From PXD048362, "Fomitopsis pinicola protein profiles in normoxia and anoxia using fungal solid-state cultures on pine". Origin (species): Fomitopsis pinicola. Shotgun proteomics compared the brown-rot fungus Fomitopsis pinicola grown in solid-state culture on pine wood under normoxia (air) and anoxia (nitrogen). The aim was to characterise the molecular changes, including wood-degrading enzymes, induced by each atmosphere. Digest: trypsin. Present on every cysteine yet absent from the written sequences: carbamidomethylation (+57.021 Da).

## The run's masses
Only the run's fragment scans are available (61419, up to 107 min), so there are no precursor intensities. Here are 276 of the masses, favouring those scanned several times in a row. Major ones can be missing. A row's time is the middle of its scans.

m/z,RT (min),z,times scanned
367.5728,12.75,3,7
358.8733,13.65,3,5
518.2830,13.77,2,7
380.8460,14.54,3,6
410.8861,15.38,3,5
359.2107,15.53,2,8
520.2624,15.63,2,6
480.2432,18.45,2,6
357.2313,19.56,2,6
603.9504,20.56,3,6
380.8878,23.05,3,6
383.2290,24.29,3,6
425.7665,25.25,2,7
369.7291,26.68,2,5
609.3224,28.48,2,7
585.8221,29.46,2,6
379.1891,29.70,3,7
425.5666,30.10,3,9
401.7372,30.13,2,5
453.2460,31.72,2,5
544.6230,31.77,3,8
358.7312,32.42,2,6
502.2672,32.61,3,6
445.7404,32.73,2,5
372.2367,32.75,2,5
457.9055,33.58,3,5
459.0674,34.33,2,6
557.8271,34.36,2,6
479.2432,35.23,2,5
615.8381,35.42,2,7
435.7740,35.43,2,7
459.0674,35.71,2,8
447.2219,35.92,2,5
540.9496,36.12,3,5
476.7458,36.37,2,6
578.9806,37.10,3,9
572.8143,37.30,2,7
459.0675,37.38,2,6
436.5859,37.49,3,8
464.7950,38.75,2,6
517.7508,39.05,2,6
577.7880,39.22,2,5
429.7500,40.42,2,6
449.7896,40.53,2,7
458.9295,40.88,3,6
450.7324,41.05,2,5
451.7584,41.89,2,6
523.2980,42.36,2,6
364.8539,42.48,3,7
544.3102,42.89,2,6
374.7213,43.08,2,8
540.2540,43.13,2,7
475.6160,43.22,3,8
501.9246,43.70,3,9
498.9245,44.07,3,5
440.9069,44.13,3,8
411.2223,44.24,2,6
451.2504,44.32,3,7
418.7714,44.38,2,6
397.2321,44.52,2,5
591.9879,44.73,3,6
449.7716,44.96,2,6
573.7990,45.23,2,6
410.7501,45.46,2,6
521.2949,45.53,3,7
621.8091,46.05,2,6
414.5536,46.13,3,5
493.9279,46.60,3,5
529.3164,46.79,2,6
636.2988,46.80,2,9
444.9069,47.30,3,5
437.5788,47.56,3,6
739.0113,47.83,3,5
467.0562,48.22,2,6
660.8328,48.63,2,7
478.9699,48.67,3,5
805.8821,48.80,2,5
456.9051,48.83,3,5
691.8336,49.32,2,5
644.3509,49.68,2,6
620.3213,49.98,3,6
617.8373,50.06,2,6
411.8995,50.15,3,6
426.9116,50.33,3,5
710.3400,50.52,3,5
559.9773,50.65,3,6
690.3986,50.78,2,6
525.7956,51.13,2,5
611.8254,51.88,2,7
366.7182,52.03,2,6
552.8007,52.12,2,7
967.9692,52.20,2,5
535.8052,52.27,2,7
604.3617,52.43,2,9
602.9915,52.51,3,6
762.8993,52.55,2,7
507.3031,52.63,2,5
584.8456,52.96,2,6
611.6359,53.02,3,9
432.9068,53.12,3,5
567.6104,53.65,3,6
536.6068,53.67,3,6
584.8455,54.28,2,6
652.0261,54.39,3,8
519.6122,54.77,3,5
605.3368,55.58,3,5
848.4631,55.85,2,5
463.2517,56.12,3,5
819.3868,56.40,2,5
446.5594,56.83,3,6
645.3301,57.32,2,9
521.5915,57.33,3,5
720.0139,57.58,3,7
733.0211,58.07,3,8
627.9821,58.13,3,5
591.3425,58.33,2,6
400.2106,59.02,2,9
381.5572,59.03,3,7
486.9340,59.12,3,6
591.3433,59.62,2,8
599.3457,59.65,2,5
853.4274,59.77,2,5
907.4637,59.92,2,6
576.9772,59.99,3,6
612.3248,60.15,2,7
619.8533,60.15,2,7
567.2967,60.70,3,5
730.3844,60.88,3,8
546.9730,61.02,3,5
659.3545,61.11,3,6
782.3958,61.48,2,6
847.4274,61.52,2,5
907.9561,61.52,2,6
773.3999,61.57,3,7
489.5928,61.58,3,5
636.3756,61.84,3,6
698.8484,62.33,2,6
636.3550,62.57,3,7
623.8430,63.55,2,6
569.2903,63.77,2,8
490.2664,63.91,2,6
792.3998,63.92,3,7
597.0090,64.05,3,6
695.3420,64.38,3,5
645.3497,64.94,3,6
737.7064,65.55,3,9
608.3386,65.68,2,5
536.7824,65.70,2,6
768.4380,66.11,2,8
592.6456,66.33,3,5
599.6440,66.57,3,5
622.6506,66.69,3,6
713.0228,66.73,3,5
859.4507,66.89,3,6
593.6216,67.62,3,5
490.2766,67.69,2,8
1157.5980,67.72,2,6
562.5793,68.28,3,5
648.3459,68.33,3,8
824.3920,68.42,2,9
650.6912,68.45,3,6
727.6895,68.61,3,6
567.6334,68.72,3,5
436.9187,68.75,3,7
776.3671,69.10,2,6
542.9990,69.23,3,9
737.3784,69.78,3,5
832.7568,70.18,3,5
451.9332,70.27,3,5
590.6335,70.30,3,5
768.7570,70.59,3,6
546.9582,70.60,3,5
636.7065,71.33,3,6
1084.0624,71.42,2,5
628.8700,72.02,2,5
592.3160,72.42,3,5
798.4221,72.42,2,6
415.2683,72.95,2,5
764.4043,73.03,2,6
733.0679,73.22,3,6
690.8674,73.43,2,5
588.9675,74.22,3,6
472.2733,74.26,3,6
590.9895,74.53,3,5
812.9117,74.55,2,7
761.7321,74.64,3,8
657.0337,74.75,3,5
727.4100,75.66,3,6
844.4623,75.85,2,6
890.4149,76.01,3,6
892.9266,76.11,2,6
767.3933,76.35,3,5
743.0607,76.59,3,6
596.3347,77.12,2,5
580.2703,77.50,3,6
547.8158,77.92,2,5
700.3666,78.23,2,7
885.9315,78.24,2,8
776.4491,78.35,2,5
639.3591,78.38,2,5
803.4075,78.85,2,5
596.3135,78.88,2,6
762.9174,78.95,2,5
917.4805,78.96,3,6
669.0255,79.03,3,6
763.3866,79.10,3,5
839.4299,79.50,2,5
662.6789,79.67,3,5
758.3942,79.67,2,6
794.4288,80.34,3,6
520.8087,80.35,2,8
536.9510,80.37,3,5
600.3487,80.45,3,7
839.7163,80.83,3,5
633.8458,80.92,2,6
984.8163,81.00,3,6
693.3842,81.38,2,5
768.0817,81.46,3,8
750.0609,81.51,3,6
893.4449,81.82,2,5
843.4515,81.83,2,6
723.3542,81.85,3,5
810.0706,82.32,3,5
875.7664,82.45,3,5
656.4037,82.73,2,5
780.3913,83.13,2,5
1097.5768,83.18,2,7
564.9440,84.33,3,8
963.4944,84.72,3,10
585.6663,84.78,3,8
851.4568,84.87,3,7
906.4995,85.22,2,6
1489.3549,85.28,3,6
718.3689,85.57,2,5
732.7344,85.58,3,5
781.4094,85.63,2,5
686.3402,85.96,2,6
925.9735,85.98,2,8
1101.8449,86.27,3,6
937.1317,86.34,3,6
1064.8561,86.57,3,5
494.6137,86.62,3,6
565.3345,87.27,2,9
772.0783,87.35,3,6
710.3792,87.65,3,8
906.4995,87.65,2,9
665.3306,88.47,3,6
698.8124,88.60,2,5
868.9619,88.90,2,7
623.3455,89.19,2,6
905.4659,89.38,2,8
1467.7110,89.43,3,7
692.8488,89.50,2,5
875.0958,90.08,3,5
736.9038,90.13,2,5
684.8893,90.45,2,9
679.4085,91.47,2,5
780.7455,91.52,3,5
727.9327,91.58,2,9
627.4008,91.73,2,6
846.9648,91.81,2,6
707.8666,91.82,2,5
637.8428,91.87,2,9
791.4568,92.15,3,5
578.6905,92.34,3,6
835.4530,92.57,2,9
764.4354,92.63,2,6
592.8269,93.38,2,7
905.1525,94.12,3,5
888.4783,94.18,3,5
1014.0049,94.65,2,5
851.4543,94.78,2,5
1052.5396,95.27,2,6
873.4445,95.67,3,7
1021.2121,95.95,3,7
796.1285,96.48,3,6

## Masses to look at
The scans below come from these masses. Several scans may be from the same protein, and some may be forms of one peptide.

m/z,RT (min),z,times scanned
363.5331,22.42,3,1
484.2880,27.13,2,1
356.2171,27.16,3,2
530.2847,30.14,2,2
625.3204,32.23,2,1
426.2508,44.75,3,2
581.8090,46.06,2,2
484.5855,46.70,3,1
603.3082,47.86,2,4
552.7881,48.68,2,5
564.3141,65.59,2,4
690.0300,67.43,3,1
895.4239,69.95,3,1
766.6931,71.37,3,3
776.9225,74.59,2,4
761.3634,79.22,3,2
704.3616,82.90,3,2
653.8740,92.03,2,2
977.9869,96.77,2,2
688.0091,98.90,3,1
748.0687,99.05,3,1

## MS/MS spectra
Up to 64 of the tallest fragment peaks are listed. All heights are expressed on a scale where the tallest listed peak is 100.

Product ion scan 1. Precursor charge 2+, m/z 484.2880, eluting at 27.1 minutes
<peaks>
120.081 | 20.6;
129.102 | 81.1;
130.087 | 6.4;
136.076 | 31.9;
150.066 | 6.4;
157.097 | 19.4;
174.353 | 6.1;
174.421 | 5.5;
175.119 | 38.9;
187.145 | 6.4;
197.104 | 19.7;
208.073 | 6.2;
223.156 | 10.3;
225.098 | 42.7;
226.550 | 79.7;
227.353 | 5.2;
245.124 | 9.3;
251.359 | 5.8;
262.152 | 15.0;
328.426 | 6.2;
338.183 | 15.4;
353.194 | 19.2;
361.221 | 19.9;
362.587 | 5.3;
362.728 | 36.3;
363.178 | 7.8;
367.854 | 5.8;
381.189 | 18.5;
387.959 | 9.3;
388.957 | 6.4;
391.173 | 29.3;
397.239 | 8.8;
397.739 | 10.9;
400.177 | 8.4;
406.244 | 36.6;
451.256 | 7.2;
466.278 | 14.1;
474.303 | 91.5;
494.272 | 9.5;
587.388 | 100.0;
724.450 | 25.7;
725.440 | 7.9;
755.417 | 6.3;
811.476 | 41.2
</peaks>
Explained peaks: 175.119 y1 +R, 262.152 y2 +S, 361.221 y3 +V, 474.303 y4 +L, 587.388 y5 +I, 724.450 y6 +H, 362.728 y6++, 811.476 y7 +S, 406.244 y7++, 157.097 b2 +GV, 381.189 b4 +SH, 494.272 b5 +I, 245.124 y2-NH3, 363.178 b4-H2O, 129.102 a2, 353.194 a4, 466.278 a5, 197.104 internal SH-CO, 225.098 internal SH, 338.183 internal SHI
Peptide matches:
1. GVSHILVSR | 99%
Protein: Polyketide synthase-like phosphopantetheine-binding domain-containing protein (FOMPIDRAFT_1026200, S8DLR4, Fomitopsis schrenkii)

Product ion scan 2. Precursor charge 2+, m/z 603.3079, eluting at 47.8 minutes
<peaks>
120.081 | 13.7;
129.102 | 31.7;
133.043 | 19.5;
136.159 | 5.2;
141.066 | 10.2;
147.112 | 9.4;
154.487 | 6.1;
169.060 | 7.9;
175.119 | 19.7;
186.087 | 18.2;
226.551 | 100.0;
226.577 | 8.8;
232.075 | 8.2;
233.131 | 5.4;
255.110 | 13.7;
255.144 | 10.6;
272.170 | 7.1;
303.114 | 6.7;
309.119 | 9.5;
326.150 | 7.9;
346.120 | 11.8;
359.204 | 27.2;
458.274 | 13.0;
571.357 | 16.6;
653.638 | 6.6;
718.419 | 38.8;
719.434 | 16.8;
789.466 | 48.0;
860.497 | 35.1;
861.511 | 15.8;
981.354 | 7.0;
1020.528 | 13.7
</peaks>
Explained peaks: 175.119 y1 +R, 272.170 y2 +P, 359.204 y3 +S, 458.274 y4 +V, 571.357 y5 +L, 718.419 y6 +F, 789.466 y7 +A, 860.497 y8 +A, 1020.528 y9 +C, 186.087 b2 +AN, 346.120 b3 +C, 255.144 y2-NH3, 169.060 b2-NH3, 232.075 internal CA, 303.114 internal CAA, 120.081 imm F, 133.043 imm C(cam)
Peptide matches:
1. ANCAAFLVSPR | 99%
Protein: Polyketide synthase-like phosphopantetheine-binding domain-containing protein (FOMPIDRAFT_1026200, S8DLR4, Fomitopsis schrenkii)

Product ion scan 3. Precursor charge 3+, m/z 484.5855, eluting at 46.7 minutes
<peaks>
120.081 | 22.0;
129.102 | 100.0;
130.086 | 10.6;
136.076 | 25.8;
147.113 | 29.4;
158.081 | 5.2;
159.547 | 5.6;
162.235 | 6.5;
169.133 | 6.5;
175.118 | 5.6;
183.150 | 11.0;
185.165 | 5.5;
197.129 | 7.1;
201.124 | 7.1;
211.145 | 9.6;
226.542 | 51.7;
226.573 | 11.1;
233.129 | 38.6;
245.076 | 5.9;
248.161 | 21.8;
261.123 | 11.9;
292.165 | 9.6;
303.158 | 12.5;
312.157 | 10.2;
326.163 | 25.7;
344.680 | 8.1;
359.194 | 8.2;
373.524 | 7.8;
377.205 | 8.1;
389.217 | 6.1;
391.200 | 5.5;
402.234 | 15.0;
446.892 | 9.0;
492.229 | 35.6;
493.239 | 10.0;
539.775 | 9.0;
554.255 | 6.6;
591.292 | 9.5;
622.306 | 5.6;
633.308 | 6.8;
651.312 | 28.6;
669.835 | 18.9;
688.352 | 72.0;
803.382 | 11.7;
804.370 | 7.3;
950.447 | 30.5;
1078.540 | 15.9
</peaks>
Explained peaks: 147.113 y1 +K, 248.161 y2 +T, 377.205 y3 +E, 492.229 y4 +D, 591.292 y5 +V, 688.352 y6 +P, 344.680 y6++, 803.382 y7 +D, 950.447 y8 +F, 1078.540 y9 +K, 539.775 y9++, 669.835 y11++ +PY, 446.892 y11+++, 211.145 b2 +LP, 129.102 y1-H2O, 130.086 y1-NH3, 359.194 y3-H2O, 183.150 a2, 169.133 internal PV-CO, 197.129 internal PV, 233.129 internal PY-CO, 245.076 internal DE, 261.123 internal PY, 292.165 internal YK, 312.157 internal DPV, 389.217 internal PYK, 391.200 internal KFD, 651.312 internal PYKFD, 120.081 imm F, 136.076 imm Y
Peptide matches:
1. LPYKFDPVDETK | 99%
Protein: Polyketide synthase-like phosphopantetheine-binding domain-containing protein (FOMPIDRAFT_1026200, S8DLR4, Fomitopsis schrenkii)

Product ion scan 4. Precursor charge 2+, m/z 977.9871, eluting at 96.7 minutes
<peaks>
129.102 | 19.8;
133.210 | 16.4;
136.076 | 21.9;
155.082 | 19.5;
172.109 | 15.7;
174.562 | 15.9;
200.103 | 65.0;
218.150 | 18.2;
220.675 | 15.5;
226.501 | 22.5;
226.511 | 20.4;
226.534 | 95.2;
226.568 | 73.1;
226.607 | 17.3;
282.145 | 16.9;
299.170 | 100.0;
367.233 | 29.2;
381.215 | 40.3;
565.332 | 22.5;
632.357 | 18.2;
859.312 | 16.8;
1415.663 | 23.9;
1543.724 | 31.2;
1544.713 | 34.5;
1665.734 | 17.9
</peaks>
Explained peaks: 218.150 y2 +AK, 381.215 y3 +Y, 565.332 y5 +AL, 1543.724 y13, 200.103 b2 +QA, 299.170 b3 +V, 129.102 y1-H2O, 282.145 b3-NH3, 172.109 a2, 136.076 imm Y
Peptide matches:
1. QAVIEEYAEEIDALYAK | 90%
Protein: Polyketide synthase-like phosphopantetheine-binding domain-containing protein (FOMPIDRAFT_1026200, S8DLR4, Fomitopsis schrenkii)

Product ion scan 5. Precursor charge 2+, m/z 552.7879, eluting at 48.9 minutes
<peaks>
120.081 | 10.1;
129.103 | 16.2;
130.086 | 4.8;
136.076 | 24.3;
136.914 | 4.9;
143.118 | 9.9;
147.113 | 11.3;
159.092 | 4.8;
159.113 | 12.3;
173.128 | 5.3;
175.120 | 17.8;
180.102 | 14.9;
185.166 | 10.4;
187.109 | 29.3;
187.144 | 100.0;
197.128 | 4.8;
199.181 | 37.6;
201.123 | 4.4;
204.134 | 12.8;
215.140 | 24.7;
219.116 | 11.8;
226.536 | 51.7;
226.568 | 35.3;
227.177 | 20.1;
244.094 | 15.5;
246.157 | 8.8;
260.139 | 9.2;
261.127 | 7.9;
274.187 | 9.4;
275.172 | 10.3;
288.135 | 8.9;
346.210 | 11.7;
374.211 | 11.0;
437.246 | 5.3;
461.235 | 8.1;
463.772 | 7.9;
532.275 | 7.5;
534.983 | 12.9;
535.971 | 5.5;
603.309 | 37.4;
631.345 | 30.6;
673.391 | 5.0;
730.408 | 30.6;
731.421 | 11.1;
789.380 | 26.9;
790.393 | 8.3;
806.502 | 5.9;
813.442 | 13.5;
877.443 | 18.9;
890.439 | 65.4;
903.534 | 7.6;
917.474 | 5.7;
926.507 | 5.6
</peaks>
Explained peaks: 175.120 y1 +R, 274.187 y2 +V, 532.275 y4 +EE, 603.309 y5 +A, 890.439 y7 +TW, 215.140 b2 +TI, 197.128 b2-H2O, 187.144 a2, 159.092 imm W
Peptide matches:
1. TITWAEEVR | 99%
Protein: Polyketide synthase-like phosphopantetheine-binding domain-containing protein (FOMPIDRAFT_1026200, S8DLR4, Fomitopsis schrenkii)

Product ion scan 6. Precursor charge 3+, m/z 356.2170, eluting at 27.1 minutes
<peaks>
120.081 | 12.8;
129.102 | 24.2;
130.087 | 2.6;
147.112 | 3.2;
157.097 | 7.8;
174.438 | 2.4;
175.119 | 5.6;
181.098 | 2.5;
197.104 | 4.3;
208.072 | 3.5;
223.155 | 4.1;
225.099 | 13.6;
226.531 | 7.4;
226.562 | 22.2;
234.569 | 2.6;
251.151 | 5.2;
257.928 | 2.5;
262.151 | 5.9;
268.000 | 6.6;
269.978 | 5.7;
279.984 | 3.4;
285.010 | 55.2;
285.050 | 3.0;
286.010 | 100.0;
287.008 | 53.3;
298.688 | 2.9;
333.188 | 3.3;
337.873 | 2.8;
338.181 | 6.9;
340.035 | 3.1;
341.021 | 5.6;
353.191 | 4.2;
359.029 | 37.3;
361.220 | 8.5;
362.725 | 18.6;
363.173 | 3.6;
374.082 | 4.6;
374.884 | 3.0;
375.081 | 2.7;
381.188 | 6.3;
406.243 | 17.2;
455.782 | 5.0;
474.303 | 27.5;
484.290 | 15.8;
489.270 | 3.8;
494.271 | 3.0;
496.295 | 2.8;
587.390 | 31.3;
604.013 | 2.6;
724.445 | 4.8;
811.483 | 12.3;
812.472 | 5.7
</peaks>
Relative to scan 1, this peptide measures about 99.07 Da heavier. The peaks in common include that scan's y2, y3, y4, y5, y6, y6++, y7 and y7++.
Explained peaks: 175.119 y1 +R, 262.151 y2 +S, 361.220 y3 +V, 474.303 y4 +L, 587.390 y5 +I, 724.445 y6 +H, 362.725 y6++, 811.483 y7 +S, 406.243 y7++, 455.782 y8++ +V, 484.290 y9++ +G, 157.097 b2 +VG, 129.102 a2, 338.181 internal SHI, 381.188 internal GVSH
Peptide matches:
1. VGVSHILVSR | 99%
Protein: Polyketide synthase-like phosphopantetheine-binding domain-containing protein (FOMPIDRAFT_1026200, S8DLR4, Fomitopsis schrenkii)

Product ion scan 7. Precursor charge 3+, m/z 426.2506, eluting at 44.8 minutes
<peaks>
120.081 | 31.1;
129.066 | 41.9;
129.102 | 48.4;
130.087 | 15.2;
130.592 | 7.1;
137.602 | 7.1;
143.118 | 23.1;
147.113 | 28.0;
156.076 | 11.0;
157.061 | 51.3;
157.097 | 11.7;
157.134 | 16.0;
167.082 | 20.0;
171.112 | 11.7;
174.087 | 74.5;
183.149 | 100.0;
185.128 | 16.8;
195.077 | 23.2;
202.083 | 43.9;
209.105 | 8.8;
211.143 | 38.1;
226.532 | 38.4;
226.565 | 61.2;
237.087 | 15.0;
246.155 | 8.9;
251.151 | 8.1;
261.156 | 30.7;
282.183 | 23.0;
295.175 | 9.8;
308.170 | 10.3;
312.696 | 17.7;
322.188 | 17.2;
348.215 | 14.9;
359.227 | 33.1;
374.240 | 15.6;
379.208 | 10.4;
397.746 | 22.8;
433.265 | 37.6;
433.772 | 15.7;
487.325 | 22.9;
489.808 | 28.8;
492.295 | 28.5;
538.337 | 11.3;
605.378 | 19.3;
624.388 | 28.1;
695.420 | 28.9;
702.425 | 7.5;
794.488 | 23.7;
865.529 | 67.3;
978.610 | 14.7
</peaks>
Explained peaks: 147.113 y1 +K, 261.156 y2 +N, 374.240 y3 +I, 487.325 y4 +L, 624.388 y5 +H, 312.696 y5++, 695.420 y6 +A, 348.215 y6++, 794.488 y7 +V, 397.746 y7++, 865.529 y8 +A, 433.265 y8++, 978.610 y9 +L, 489.808 y9++, 538.337 y10++ +P, 359.227 y10+++, 202.083 b2 +NS, 129.102 y1-H2O, 130.087 y1-NH3, 174.087 a2, 143.118 internal AV-CO, 157.134 internal LA-CO, 171.112 internal AV, 183.149 internal PL-CO, 185.128 internal LA, 209.105 internal AH, 211.143 internal PL, 251.151 internal HL, 282.183 internal PLA, 308.170 internal VAH, 322.188 internal AHL, 379.208 internal AVAH
Peptide matches:
1. NSPLAVAHLINK | 99%
Protein: Polyketide synthase-like phosphopantetheine-binding domain-containing protein (FOMPIDRAFT_1026200, S8DLR4, Fomitopsis schrenkii)

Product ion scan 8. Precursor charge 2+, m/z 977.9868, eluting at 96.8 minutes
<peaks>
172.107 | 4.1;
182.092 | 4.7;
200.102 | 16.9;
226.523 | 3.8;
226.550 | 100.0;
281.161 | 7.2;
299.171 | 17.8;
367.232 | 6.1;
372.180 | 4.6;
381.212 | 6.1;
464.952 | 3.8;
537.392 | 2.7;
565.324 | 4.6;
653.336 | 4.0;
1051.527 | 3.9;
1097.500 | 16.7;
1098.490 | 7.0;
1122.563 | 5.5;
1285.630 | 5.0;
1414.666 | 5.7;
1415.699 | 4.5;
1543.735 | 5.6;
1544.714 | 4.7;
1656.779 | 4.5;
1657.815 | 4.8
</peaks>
Same precursor as scan 4 and at about the same time. Recurring here: that scan's b2, b3, y3 and y5.
Explained peaks: 381.212 y3 +YAK, 565.324 y5 +AL, 1051.527 y9, 1122.563 y10 +A, 1285.630 y11 +Y, 1414.666 y12 +E, 1656.779 y14 +IE, 200.102 b2 +QA, 299.171 b3 +V, 182.092 b2-H2O, 281.161 b3-H2O, 172.107 a2
Peptide matches:
1. QAVIEEYAEEIDALYAK | 99%
Protein: Polyketide synthase-like phosphopantetheine-binding domain-containing protein (FOMPIDRAFT_1026200, S8DLR4, Fomitopsis schrenkii)

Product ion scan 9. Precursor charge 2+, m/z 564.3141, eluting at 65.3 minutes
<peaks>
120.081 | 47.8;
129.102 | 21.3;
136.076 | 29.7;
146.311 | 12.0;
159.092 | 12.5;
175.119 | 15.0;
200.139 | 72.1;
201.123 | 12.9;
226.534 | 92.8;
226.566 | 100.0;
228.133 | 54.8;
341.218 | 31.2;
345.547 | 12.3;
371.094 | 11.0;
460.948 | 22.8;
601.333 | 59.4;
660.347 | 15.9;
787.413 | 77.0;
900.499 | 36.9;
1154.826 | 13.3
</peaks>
Explained peaks: 175.119 y1 +R, 601.333 y5, 787.413 y6 +W, 900.499 y7 +I, 228.133 b2 +NL, 341.218 b3 +I, 200.139 a2, 201.123 internal TV, 159.092 imm W
Peptide matches:
1. NLIWPTVER | 99%
Protein: Polyketide synthase-like phosphopantetheine-binding domain-containing protein (FOMPIDRAFT_1026200, S8DLR4, Fomitopsis schrenkii)

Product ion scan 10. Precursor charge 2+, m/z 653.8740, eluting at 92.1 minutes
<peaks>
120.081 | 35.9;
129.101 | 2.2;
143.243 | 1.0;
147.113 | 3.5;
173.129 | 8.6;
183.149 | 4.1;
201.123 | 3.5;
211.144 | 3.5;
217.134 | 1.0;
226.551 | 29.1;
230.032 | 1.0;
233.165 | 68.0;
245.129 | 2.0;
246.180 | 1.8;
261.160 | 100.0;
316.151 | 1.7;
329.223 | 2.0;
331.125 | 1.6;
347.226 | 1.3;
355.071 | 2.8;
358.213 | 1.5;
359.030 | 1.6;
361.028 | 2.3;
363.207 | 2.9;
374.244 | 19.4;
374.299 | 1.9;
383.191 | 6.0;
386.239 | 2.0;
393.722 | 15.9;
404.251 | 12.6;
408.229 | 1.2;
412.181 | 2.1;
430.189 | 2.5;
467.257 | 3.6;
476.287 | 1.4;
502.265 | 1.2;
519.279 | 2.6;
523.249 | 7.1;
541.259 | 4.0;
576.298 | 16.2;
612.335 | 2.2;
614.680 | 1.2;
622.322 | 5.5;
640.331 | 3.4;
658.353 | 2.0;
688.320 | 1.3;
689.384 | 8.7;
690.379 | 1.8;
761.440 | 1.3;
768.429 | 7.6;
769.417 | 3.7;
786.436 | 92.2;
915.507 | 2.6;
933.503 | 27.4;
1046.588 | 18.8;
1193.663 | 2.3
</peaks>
Explained peaks: 147.113 y1 +K, 246.180 y2 +V, 347.226 y3 +T, 404.251 y4 +G, 519.279 y5 +D, 576.298 y6 +G, 689.384 y7 +L, 786.436 y8 +P, 393.722 y8++, 933.503 y9 +F, 467.257 y9++, 1046.588 y10 +L, 1193.663 y11 +F, 261.160 b2 +LF, 374.244 b3 +L, 129.101 y1-H2O, 386.239 y4-H2O, 768.429 y8-H2O, 769.417 y8-NH3, 233.165 a2, 173.129 internal TV-CO, 183.149 internal PL-CO, 201.123 internal TV, 211.144 internal PL, 217.134 internal FP-CO, 245.129 internal FP, 331.125 internal GDGT, 358.213 internal LFP, 383.191 internal PLGD, 408.229 internal FLF, 541.259 internal PLGDGT, 120.081 imm F
Peptide matches:
1. LFLFPLGDGTVK | 99%
Protein: Polyketide synthase-like phosphopantetheine-binding domain-containing protein (FOMPIDRAFT_1026200, S8DLR4, Fomitopsis schrenkii)

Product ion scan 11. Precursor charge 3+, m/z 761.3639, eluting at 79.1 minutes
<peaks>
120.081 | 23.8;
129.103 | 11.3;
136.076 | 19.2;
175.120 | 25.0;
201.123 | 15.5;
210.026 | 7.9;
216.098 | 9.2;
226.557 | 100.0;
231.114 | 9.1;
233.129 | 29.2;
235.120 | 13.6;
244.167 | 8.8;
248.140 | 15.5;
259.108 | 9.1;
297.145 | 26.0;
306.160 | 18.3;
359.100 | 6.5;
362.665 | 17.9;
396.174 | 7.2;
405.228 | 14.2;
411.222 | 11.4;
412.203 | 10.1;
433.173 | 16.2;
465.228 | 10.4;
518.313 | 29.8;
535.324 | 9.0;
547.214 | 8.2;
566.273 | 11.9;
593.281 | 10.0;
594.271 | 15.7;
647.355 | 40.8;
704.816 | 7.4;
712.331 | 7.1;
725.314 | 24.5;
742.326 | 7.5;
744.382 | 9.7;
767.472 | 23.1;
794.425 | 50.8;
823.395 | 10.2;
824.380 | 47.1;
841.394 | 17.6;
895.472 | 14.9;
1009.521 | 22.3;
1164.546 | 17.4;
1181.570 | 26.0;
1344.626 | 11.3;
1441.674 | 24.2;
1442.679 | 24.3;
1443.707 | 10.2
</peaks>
Explained peaks: 175.120 y1 +R, 306.160 y2 +M, 405.228 y3 +V, 518.313 y4 +L, 647.355 y5 +E, 794.425 y6 +F, 895.472 y7 +T, 1009.521 y8 +N, 1181.570 y10 +GD, 1344.626 y11 +Y, 1441.674 y12 +P, 742.326 b6, 841.394 b7 +V, 1164.546 y10-NH3, 712.331 y12-H2O++, 259.108 b2-NH3, 593.281 b5-H2O, 594.271 b5-NH3, 297.145 b5-H2O++, 725.314 b6-NH3, 362.665 b6-H2O++, 823.395 b7-H2O, 824.380 b7-NH3, 412.203 b7-H2O++, 248.140 a2, 216.098 internal NT, 235.120 internal PH, 433.173 internal PYGD, 465.228 internal PHMV, 547.214 internal PYGDN, 120.081 imm F, 136.076 imm Y, 1442.679 y12 M+1
Peptide matches:
1. QFTPHMVPYGDNTFELVMR | 99%
Protein: Polyketide synthase-like phosphopantetheine-binding domain-containing protein (FOMPIDRAFT_1026200, S8DLR4, Fomitopsis schrenkii)

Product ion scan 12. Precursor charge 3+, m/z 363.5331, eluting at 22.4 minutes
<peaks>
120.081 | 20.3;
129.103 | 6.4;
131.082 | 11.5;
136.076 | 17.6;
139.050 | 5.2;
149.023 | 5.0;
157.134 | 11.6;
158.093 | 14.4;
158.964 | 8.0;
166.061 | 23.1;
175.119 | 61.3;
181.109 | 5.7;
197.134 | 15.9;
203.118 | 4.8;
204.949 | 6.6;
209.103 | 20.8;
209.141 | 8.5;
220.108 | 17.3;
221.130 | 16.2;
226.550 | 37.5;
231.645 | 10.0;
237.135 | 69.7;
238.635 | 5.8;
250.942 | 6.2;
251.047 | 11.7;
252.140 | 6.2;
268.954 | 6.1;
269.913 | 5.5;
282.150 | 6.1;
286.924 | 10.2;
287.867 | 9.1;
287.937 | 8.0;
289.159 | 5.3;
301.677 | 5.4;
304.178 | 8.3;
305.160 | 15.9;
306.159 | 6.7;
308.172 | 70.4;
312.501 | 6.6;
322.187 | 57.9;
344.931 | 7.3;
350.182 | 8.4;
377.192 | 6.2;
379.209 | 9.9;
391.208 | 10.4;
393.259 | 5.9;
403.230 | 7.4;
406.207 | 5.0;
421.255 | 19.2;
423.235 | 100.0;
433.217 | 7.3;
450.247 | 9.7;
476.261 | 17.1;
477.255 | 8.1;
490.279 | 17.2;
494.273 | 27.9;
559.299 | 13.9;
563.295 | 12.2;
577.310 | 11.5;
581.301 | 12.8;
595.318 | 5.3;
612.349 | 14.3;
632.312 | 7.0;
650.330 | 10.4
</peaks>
Explained peaks: 175.119 y1 +R, 322.187 y2 +F, 423.235 y3 +T, 494.273 y4 +A, 581.301 y5 +S, 237.135 b2 +VH, 308.172 b3 +A, 421.255 b4 +L, 595.318 b6 +SS, 158.093 y1-NH3, 304.178 y2-H2O, 305.160 y2-NH3, 406.207 y3-NH3, 203.118 y3-H2O++, 476.261 y4-H2O, 238.635 y4-H2O++, 563.295 y5-H2O, 282.150 y5-H2O++, 650.330 y6-H2O, 490.279 b5-H2O, 577.310 b6-H2O, 289.159 b6-H2O++, 209.141 a2, 393.259 a4, 181.109 internal HA-CO, 209.103 internal HA, 120.081 imm F
Peptide matches:
1. VHALSSATFR | 99%
Protein: Polyketide synthase-like phosphopantetheine-binding domain-containing protein (FOMPIDRAFT_1026200, S8DLR4, Fomitopsis schrenkii)

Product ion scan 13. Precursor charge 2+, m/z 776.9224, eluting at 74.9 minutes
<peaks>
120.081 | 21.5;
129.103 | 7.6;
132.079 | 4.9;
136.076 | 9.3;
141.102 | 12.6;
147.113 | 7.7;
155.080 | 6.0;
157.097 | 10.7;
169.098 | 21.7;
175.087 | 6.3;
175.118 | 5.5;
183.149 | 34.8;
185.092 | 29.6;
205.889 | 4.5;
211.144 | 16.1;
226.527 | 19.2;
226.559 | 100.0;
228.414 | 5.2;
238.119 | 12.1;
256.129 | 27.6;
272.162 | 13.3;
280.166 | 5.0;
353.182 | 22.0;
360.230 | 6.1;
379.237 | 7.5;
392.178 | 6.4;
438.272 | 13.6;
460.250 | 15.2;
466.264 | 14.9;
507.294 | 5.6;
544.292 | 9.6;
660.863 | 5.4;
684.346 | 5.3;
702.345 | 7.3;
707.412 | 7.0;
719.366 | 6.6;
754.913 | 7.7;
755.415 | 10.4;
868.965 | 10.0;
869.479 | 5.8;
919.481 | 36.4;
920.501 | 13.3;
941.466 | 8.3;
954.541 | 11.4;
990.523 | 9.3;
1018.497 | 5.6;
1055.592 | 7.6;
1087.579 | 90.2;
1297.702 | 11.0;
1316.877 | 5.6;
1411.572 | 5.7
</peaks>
Explained peaks: 147.113 y1 +K, 360.230 y4 +AAA, 507.294 y5 +F, 707.412 y7 +SI, 919.481 y9 +PD, 460.250 y9++, 990.523 y10 +A, 1087.579 y11 +P, 544.292 y11++, 1297.702 y13 +PI, 185.092 b2 +SP, 256.129 b3 +A, 353.182 b4 +P, 466.264 b5 +I, 129.103 y1-H2O, 272.162 y3-NH3, 238.119 b3-H2O, 157.097 a2, 438.272 a5, 141.102 internal PA-CO, 169.098 internal PA, 183.149 internal PI-CO, 211.144 internal PI, 379.237 internal PAPI, 120.081 imm F
Peptide matches:
1. SPAPIPAPDSIFAAAK | 99%
Protein: Polyketide synthase-like phosphopantetheine-binding domain-containing protein (FOMPIDRAFT_1026200, S8DLR4, Fomitopsis schrenkii)

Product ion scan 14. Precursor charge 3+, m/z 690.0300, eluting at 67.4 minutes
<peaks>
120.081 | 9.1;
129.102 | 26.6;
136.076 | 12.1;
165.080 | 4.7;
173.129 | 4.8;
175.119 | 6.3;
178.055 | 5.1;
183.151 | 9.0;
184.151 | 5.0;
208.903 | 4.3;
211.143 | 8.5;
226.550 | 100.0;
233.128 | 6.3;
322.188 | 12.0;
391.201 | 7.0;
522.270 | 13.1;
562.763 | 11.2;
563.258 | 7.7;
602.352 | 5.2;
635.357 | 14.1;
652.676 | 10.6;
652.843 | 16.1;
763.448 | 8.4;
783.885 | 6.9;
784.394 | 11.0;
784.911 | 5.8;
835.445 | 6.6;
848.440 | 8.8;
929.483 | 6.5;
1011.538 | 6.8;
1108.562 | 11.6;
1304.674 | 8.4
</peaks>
Relative to scan 3, this peptide measures about 616.33 Da heavier. The peaks in common include scan 3's b2. Shifted by that mass, divided by the ion's charge: scan 3's y1 to 763.448 (y6 here), y4 to 1108.562 (y9 here), y6 to 1304.674 (y11 here), y6++ to 652.843 (y11++ here).
Explained peaks: 175.119 y1 +R, 322.188 y2 +F, 522.270 y4 +AE, 635.357 y5 +L, 763.448 y6 +K, 1108.562 y9 +DET, 1304.674 y11 +PV, 652.843 y11++, 783.885 y13++ +FD, 929.483 y15++ +YK, 211.143 b2 +LP, 183.151 a2, 120.081 imm F, 136.076 imm Y, 784.394 y13++ M+1
Peptide matches:
1. LPYKFDPVDETKLAEFR | 99%
Protein: Polyketide synthase-like phosphopantetheine-binding domain-containing protein (FOMPIDRAFT_1026200, S8DLR4, Fomitopsis schrenkii)

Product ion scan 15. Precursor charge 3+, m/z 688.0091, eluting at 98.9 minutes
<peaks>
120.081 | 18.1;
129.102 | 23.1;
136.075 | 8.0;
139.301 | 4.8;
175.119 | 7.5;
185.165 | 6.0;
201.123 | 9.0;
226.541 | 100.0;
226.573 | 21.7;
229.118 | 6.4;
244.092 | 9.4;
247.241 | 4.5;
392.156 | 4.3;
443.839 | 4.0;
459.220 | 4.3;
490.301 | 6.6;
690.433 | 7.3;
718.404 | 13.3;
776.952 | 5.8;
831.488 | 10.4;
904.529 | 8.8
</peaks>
Explained peaks: 175.119 y1 +R, 490.301 y4 +LTT, 718.404 y6 +DI, 831.488 y7 +L, 244.092 b2 +DQ
Peptide matches:
1. DQAM[+15.9949]QDLVNEALDILTTR | 90%
Protein: Polyketide synthase-like phosphopantetheine-binding domain-containing protein (FOMPIDRAFT_1026200, S8DLR4, Fomitopsis schrenkii)

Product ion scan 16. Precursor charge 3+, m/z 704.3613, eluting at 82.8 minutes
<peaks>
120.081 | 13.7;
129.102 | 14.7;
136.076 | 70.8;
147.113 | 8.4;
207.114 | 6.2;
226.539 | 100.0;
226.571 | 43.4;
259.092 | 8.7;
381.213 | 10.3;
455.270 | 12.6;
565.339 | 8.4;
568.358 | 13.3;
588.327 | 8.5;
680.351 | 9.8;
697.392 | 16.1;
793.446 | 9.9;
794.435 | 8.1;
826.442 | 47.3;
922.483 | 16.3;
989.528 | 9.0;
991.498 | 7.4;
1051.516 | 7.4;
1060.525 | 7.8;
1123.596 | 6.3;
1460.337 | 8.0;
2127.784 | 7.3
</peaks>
Compared with scan 4, this peptide measures about 156.10 Da heavier. The peaks in common include scan 4's y3 and y5. Shifted by that mass: scan 4's b3 to 455.270 (b4 here).
Explained peaks: 147.113 y1 +K, 381.213 y3 +YA, 565.339 y5 +AL, 680.351 y6 +D, 793.446 y7 +I, 922.483 y8 +E, 1051.516 y9 +E, 455.270 b4, 568.358 b5 +I, 697.392 b6 +E, 826.442 b7 +E, 1060.525 b9 +YA, 129.102 y1-H2O, 259.092 internal EE, 136.076 imm Y
Peptide matches:
1. RQAVIEEYAEEIDALYAK | 99%
Protein: Polyketide synthase-like phosphopantetheine-binding domain-containing protein (FOMPIDRAFT_1026200, S8DLR4, Fomitopsis schrenkii)

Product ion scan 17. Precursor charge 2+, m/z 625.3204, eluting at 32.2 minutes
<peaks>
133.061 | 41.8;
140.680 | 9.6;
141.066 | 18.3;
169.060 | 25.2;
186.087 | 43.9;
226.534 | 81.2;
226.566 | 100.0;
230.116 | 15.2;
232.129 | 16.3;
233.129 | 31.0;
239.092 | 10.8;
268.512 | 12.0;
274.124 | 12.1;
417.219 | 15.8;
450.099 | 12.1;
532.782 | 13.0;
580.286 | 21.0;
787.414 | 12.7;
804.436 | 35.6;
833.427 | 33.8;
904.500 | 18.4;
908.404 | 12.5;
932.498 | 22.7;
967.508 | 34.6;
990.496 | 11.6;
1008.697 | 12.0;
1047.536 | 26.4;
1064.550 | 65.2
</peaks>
Explained peaks: 133.061 y1 +N, 232.129 y2 +V, 804.436 y7, 967.508 y8 +Y, 1064.550 y9 +P, 532.782 y9++, 186.087 b2 +AN, 787.414 y7-NH3, 1047.536 y9-NH3, 169.060 b2-NH3, 580.286 internal PYYR
Peptide matches:
1. ANPYYRPGVVN | 99%
Protein: Polyketide synthase-like phosphopantetheine-binding domain-containing protein (FOMPIDRAFT_1026200, S8DLR4, Fomitopsis schrenkii)

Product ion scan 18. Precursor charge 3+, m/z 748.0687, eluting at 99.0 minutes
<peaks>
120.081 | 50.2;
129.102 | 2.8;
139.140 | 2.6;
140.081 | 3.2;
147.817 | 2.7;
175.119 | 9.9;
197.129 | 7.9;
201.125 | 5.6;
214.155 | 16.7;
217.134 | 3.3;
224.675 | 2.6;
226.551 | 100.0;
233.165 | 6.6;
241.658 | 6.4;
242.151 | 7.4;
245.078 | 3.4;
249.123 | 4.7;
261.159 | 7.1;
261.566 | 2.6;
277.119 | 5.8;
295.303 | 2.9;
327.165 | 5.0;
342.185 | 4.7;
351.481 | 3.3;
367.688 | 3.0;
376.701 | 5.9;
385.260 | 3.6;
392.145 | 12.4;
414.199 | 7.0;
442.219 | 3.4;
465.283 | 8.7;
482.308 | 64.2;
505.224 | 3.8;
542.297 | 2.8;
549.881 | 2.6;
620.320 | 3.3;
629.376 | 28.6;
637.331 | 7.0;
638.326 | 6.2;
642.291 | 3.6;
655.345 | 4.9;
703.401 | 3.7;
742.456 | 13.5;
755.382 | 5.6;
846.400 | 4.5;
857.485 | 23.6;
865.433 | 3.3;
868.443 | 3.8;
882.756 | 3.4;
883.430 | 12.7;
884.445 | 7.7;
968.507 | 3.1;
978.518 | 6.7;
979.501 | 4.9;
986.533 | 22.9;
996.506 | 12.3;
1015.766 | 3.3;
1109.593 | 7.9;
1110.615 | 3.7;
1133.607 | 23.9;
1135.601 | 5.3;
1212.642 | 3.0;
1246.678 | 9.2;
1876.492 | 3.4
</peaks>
Explained peaks: 175.119 y1 +R, 385.260 y3 +PL, 482.308 y4 +P, 241.658 y4++, 629.376 y5 +F, 742.456 y6 +L, 857.485 y7 +D, 986.533 y8 +E, 1133.607 y9 +F, 1246.678 y10 +L, 242.151 b2 +QL, 655.345 b6, 883.430 b8 +PM, 996.506 b9 +L, 1109.593 b10 +L, 465.283 y4-NH3, 968.507 y8-H2O, 637.331 b6-H2O, 638.326 b6-NH3, 865.433 b8-H2O, 978.518 b9-H2O, 979.501 b9-NH3, 214.155 a2, 233.165 internal LF-CO, 245.078 internal ED, 249.123 internal FE-CO, 261.159 internal LF, 277.119 internal FE, 327.165 internal PTQ, 342.185 internal PML, 392.145 internal FED, 414.199 internal PTQS, 642.291 internal PTQSPM, 120.081 imm F
Peptide matches:
1. QLPTQSPMLLFEDLFPPLR | 99%
Protein: Polyketide synthase-like phosphopantetheine-binding domain-containing protein (FOMPIDRAFT_1026200, S8DLR4, Fomitopsis schrenkii)

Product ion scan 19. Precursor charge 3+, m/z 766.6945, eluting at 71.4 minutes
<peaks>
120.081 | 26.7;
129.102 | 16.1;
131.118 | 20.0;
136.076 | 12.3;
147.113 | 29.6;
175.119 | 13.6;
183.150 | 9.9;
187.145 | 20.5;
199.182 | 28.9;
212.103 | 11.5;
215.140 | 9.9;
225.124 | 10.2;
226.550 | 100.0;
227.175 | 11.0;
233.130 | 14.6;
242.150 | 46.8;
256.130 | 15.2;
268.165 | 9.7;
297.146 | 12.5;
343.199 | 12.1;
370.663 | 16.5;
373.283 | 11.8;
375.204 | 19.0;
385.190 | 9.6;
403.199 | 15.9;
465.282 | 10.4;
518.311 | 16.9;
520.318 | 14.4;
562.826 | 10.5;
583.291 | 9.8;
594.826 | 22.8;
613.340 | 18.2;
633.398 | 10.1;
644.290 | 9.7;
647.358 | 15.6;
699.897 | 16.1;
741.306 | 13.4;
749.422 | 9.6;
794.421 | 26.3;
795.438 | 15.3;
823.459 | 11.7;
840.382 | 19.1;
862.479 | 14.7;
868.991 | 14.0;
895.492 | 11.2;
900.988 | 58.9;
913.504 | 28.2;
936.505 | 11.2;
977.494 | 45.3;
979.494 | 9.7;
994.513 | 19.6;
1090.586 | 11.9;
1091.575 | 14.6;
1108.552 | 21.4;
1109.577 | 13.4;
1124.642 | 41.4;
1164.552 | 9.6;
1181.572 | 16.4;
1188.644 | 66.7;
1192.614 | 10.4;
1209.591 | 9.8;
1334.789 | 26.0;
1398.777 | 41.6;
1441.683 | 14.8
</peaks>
Against scan 11, this peptide measures about 15.99 Da heavier. Recurring here: scan 11's y1, y4, y5, y6, y10 and y12.
Explained peaks: 175.119 y1 +R, 518.311 y4 +LVM, 647.358 y5 +E, 794.421 y6 +F, 1181.572 y10, 1441.683 y12 +PY, 1164.552 y10-NH3, 297.146 b5-H2O++, 741.306 b6-NH3, 370.663 b6-H2O++, 840.382 b7-NH3, 120.081 imm F, 136.076 imm Y
Peptide matches:
1. QFTPHM[+15.9949]VPYGDNTFELVMR | 90%
Protein: Polyketide synthase-like phosphopantetheine-binding domain-containing protein (FOMPIDRAFT_1026200, S8DLR4, Fomitopsis schrenkii)
Probable second peptide in the scan: IITHPNFNGNTLDNDIM[+15.9949]LIK/3 at m/z 767.06, with 147.113 y1, 227.175 b2, 373.283 y3, 465.282 b4, 520.318 y4, 633.398 y5, 977.494 y8, 994.513 b9, 1090.586 y9, 1108.552 b10

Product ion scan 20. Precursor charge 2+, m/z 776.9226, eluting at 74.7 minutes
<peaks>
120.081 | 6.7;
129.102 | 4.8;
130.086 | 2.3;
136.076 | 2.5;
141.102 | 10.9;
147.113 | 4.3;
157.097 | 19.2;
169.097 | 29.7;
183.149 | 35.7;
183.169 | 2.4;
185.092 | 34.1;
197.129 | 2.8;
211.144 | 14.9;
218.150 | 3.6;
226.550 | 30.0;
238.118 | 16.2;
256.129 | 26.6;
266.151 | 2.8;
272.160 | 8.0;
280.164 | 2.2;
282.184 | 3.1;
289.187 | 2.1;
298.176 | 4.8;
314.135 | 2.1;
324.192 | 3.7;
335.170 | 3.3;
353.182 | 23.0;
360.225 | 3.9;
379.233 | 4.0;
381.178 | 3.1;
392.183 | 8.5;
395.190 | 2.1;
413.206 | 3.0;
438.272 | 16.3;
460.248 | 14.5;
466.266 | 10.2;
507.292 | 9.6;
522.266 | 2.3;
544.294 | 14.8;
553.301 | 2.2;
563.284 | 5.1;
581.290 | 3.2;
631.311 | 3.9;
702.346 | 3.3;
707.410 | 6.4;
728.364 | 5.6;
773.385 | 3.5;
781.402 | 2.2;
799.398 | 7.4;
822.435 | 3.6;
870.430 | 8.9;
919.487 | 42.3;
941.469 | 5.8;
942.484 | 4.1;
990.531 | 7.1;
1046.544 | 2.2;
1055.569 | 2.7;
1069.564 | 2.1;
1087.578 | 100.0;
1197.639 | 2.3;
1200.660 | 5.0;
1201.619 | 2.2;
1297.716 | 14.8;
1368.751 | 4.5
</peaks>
Same precursor as scan 13 and at about the same time. Recurring here: scan 13's y5, y7, y9, y9++, y10, y11, y11++ and y13.
Explained peaks: 147.113 y1 +K, 218.150 y2 +A, 289.187 y3 +A, 360.225 y4 +A, 507.292 y5 +F, 707.410 y7 +SI, 822.435 y8 +D, 919.487 y9 +P, 460.248 y9++, 990.531 y10 +A, 1087.578 y11 +P, 544.294 y11++, 1200.660 y12 +I, 1297.716 y13 +P, 1368.751 y14 +A, 185.092 b2 +SP, 256.129 b3 +A, 353.182 b4 +P, 466.266 b5 +I, 1046.544 b11, 129.102 y1-H2O, 130.086 y1-NH3, 272.160 y3-NH3, 1069.564 y11-H2O, 238.118 b3-H2O, 335.170 b4-H2O, 157.097 a2, 438.272 a5, 141.102 internal PA-CO, 169.097 internal PA, 183.149 internal PI-CO, 211.144 internal PI, 266.151 internal PAP, 379.233 internal PAPI, 381.178 internal PAPD, 413.206 internal PDSI, 581.290 internal PAPDSI, 631.311 internal PDSIFA, 120.081 imm F
Peptide matches:
1. SPAPIPAPDSIFAAAK | 99%
Protein: Polyketide synthase-like phosphopantetheine-binding domain-containing protein (FOMPIDRAFT_1026200, S8DLR4, Fomitopsis schrenkii)

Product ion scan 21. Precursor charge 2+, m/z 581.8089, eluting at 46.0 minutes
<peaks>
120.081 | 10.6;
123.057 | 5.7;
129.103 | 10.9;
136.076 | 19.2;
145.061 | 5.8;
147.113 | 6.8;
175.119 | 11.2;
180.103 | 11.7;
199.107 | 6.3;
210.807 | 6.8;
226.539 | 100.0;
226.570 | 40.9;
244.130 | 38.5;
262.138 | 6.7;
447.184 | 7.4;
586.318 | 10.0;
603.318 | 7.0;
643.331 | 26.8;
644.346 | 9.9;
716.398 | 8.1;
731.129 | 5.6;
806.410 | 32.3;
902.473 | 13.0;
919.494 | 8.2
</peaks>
Explained peaks: 147.113 y1 +K, 262.138 y2 +D, 586.318 y6, 806.410 y8 +YG, 919.494 y9 +L, 145.061 b2 +SG, 244.130 b3 +V, 129.103 y1-H2O, 902.473 y9-NH3, 136.076 imm Y
Peptide matches:
1. SGVLYGGGPLDK | 99%
Protein: Polyketide synthase-like phosphopantetheine-binding domain-containing protein (FOMPIDRAFT_1026200, S8DLR4, Fomitopsis schrenkii)

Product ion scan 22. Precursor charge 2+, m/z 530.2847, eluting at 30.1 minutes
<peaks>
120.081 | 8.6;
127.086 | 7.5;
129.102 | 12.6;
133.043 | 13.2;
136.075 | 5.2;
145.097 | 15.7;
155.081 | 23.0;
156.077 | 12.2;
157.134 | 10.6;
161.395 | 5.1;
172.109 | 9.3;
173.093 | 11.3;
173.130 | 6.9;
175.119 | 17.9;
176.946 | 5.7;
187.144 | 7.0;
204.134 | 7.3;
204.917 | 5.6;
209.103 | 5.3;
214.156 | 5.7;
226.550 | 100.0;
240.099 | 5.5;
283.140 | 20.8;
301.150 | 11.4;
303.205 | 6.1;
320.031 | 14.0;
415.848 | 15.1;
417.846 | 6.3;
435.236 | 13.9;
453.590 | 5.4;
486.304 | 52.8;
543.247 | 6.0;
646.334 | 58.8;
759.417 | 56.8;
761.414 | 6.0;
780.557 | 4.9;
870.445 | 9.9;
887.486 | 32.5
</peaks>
Explained peaks: 175.119 y1 +R, 486.304 y4 +PTL, 646.334 y5 +C, 759.417 y6 +L, 887.486 y7 +Q, 173.093 b2 +AT, 301.150 b3 +Q, 870.445 y7-NH3, 435.236 y7-H2O++, 155.081 b2-H2O, 283.140 b3-H2O, 145.097 a2, 133.043 imm C(cam)
Peptide matches:
1. ATQLCPTLR | 99%
Protein: a variant or close relative of Polyketide synthase-like phosphopantetheine-binding domain-containing protein (FOMPIDRAFT_1026200, S8DLR4, Fomitopsis schrenkii)

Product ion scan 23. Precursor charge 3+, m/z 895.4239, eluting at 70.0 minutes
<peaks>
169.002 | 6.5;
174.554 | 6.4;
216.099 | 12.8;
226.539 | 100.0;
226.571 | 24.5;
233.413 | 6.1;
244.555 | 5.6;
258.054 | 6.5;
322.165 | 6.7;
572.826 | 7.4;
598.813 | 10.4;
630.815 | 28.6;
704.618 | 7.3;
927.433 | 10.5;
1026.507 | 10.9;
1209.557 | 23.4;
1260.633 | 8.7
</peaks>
Explained peaks: 927.433 y8, 1026.507 y9 +V, 1260.633 y11 +PH, 630.815 y11++, 216.099 b2 +TN, 598.813 y11-CH4SO++
Peptide matches:
1. TNPGPLENMLNQDPHVQSSVM[+15.9949]FGR | 60%
Protein: Polyketide synthase-like phosphopantetheine-binding domain-containing protein (FOMPIDRAFT_1026200, S8DLR4, Fomitopsis schrenkii), if the peptide is right

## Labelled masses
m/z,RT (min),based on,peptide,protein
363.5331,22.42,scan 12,VHALSSATFR,Polyketide synthase-like phosphopantetheine-binding domain-containing protein (S8DLR4)
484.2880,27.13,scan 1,GVSHILVSR,Polyketide synthase-like phosphopantetheine-binding domain-containing protein (S8DLR4)
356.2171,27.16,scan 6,VGVSHILVSR,Polyketide synthase-like phosphopantetheine-binding domain-containing protein (S8DLR4)
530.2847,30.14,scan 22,ATQLCPTLR,a variant or close relative of Polyketide synthase-like phosphopantetheine-binding domain-containing protein (S8DLR4)
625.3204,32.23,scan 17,ANPYYRPGVVN,Polyketide synthase-like phosphopantetheine-binding domain-containing protein (S8DLR4)
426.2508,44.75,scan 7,NSPLAVAHLINK,Polyketide synthase-like phosphopantetheine-binding domain-containing protein (S8DLR4)
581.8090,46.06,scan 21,SGVLYGGGPLDK,Polyketide synthase-like phosphopantetheine-binding domain-containing protein (S8DLR4)
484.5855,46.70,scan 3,LPYKFDPVDETK,Polyketide synthase-like phosphopantetheine-binding domain-containing protein (S8DLR4)
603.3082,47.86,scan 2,ANCAAFLVSPR,Polyketide synthase-like phosphopantetheine-binding domain-containing protein (S8DLR4)
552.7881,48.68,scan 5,TITWAEEVR,Polyketide synthase-like phosphopantetheine-binding domain-containing protein (S8DLR4)
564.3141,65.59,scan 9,NLIWPTVER,Polyketide synthase-like phosphopantetheine-binding domain-containing protein (S8DLR4)
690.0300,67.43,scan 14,LPYKFDPVDETKLAEFR,Polyketide synthase-like phosphopantetheine-binding domain-containing protein (S8DLR4)
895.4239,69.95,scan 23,TNPGPLENMLNQDPHVQSSVM[+15.9949]FGR (uncertain),"Polyketide synthase-like phosphopantetheine-binding domain-containing protein (S8DLR4), if the peptide is right"
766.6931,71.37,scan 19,QFTPHM[+15.9949]VPYGDNTFELVMR,Polyketide synthase-like phosphopantetheine-binding domain-containing protein (S8DLR4)
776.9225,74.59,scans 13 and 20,SPAPIPAPDSIFAAAK,Polyketide synthase-like phosphopantetheine-binding domain-containing protein (S8DLR4)
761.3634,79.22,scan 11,QFTPHMVPYGDNTFELVMR,Polyketide synthase-like phosphopantetheine-binding domain-containing protein (S8DLR4)
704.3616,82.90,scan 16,RQAVIEEYAEEIDALYAK,Polyketide synthase-like phosphopantetheine-binding domain-containing protein (S8DLR4)
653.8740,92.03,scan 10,LFLFPLGDGTVK,Polyketide synthase-like phosphopantetheine-binding domain-containing protein (S8DLR4)
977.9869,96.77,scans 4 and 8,QAVIEEYAEEIDALYAK,Polyketide synthase-like phosphopantetheine-binding domain-containing protein (S8DLR4)
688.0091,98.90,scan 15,DQAM[+15.9949]QDLVNEALDILTTR,Polyketide synthase-like phosphopantetheine-binding domain-containing protein (S8DLR4)
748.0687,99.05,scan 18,QLPTQSPMLLFEDLFPPLR,Polyketide synthase-like phosphopantetheine-binding domain-containing protein (S8DLR4)

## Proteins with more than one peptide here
- Scans 1, 2, 3, 4, 5, 6, 7, 8, 9, 10, 11, 12, 13, 14, 15, 16, 17, 18, 19, 20, 21 and 22: 19 peptides of Polyketide synthase-like phosphopantetheine-binding domain-containing protein (FOMPIDRAFT_1026200, S8DLR4, Fomitopsis schrenkii) or of its close relatives. Scan 23 may belong here too.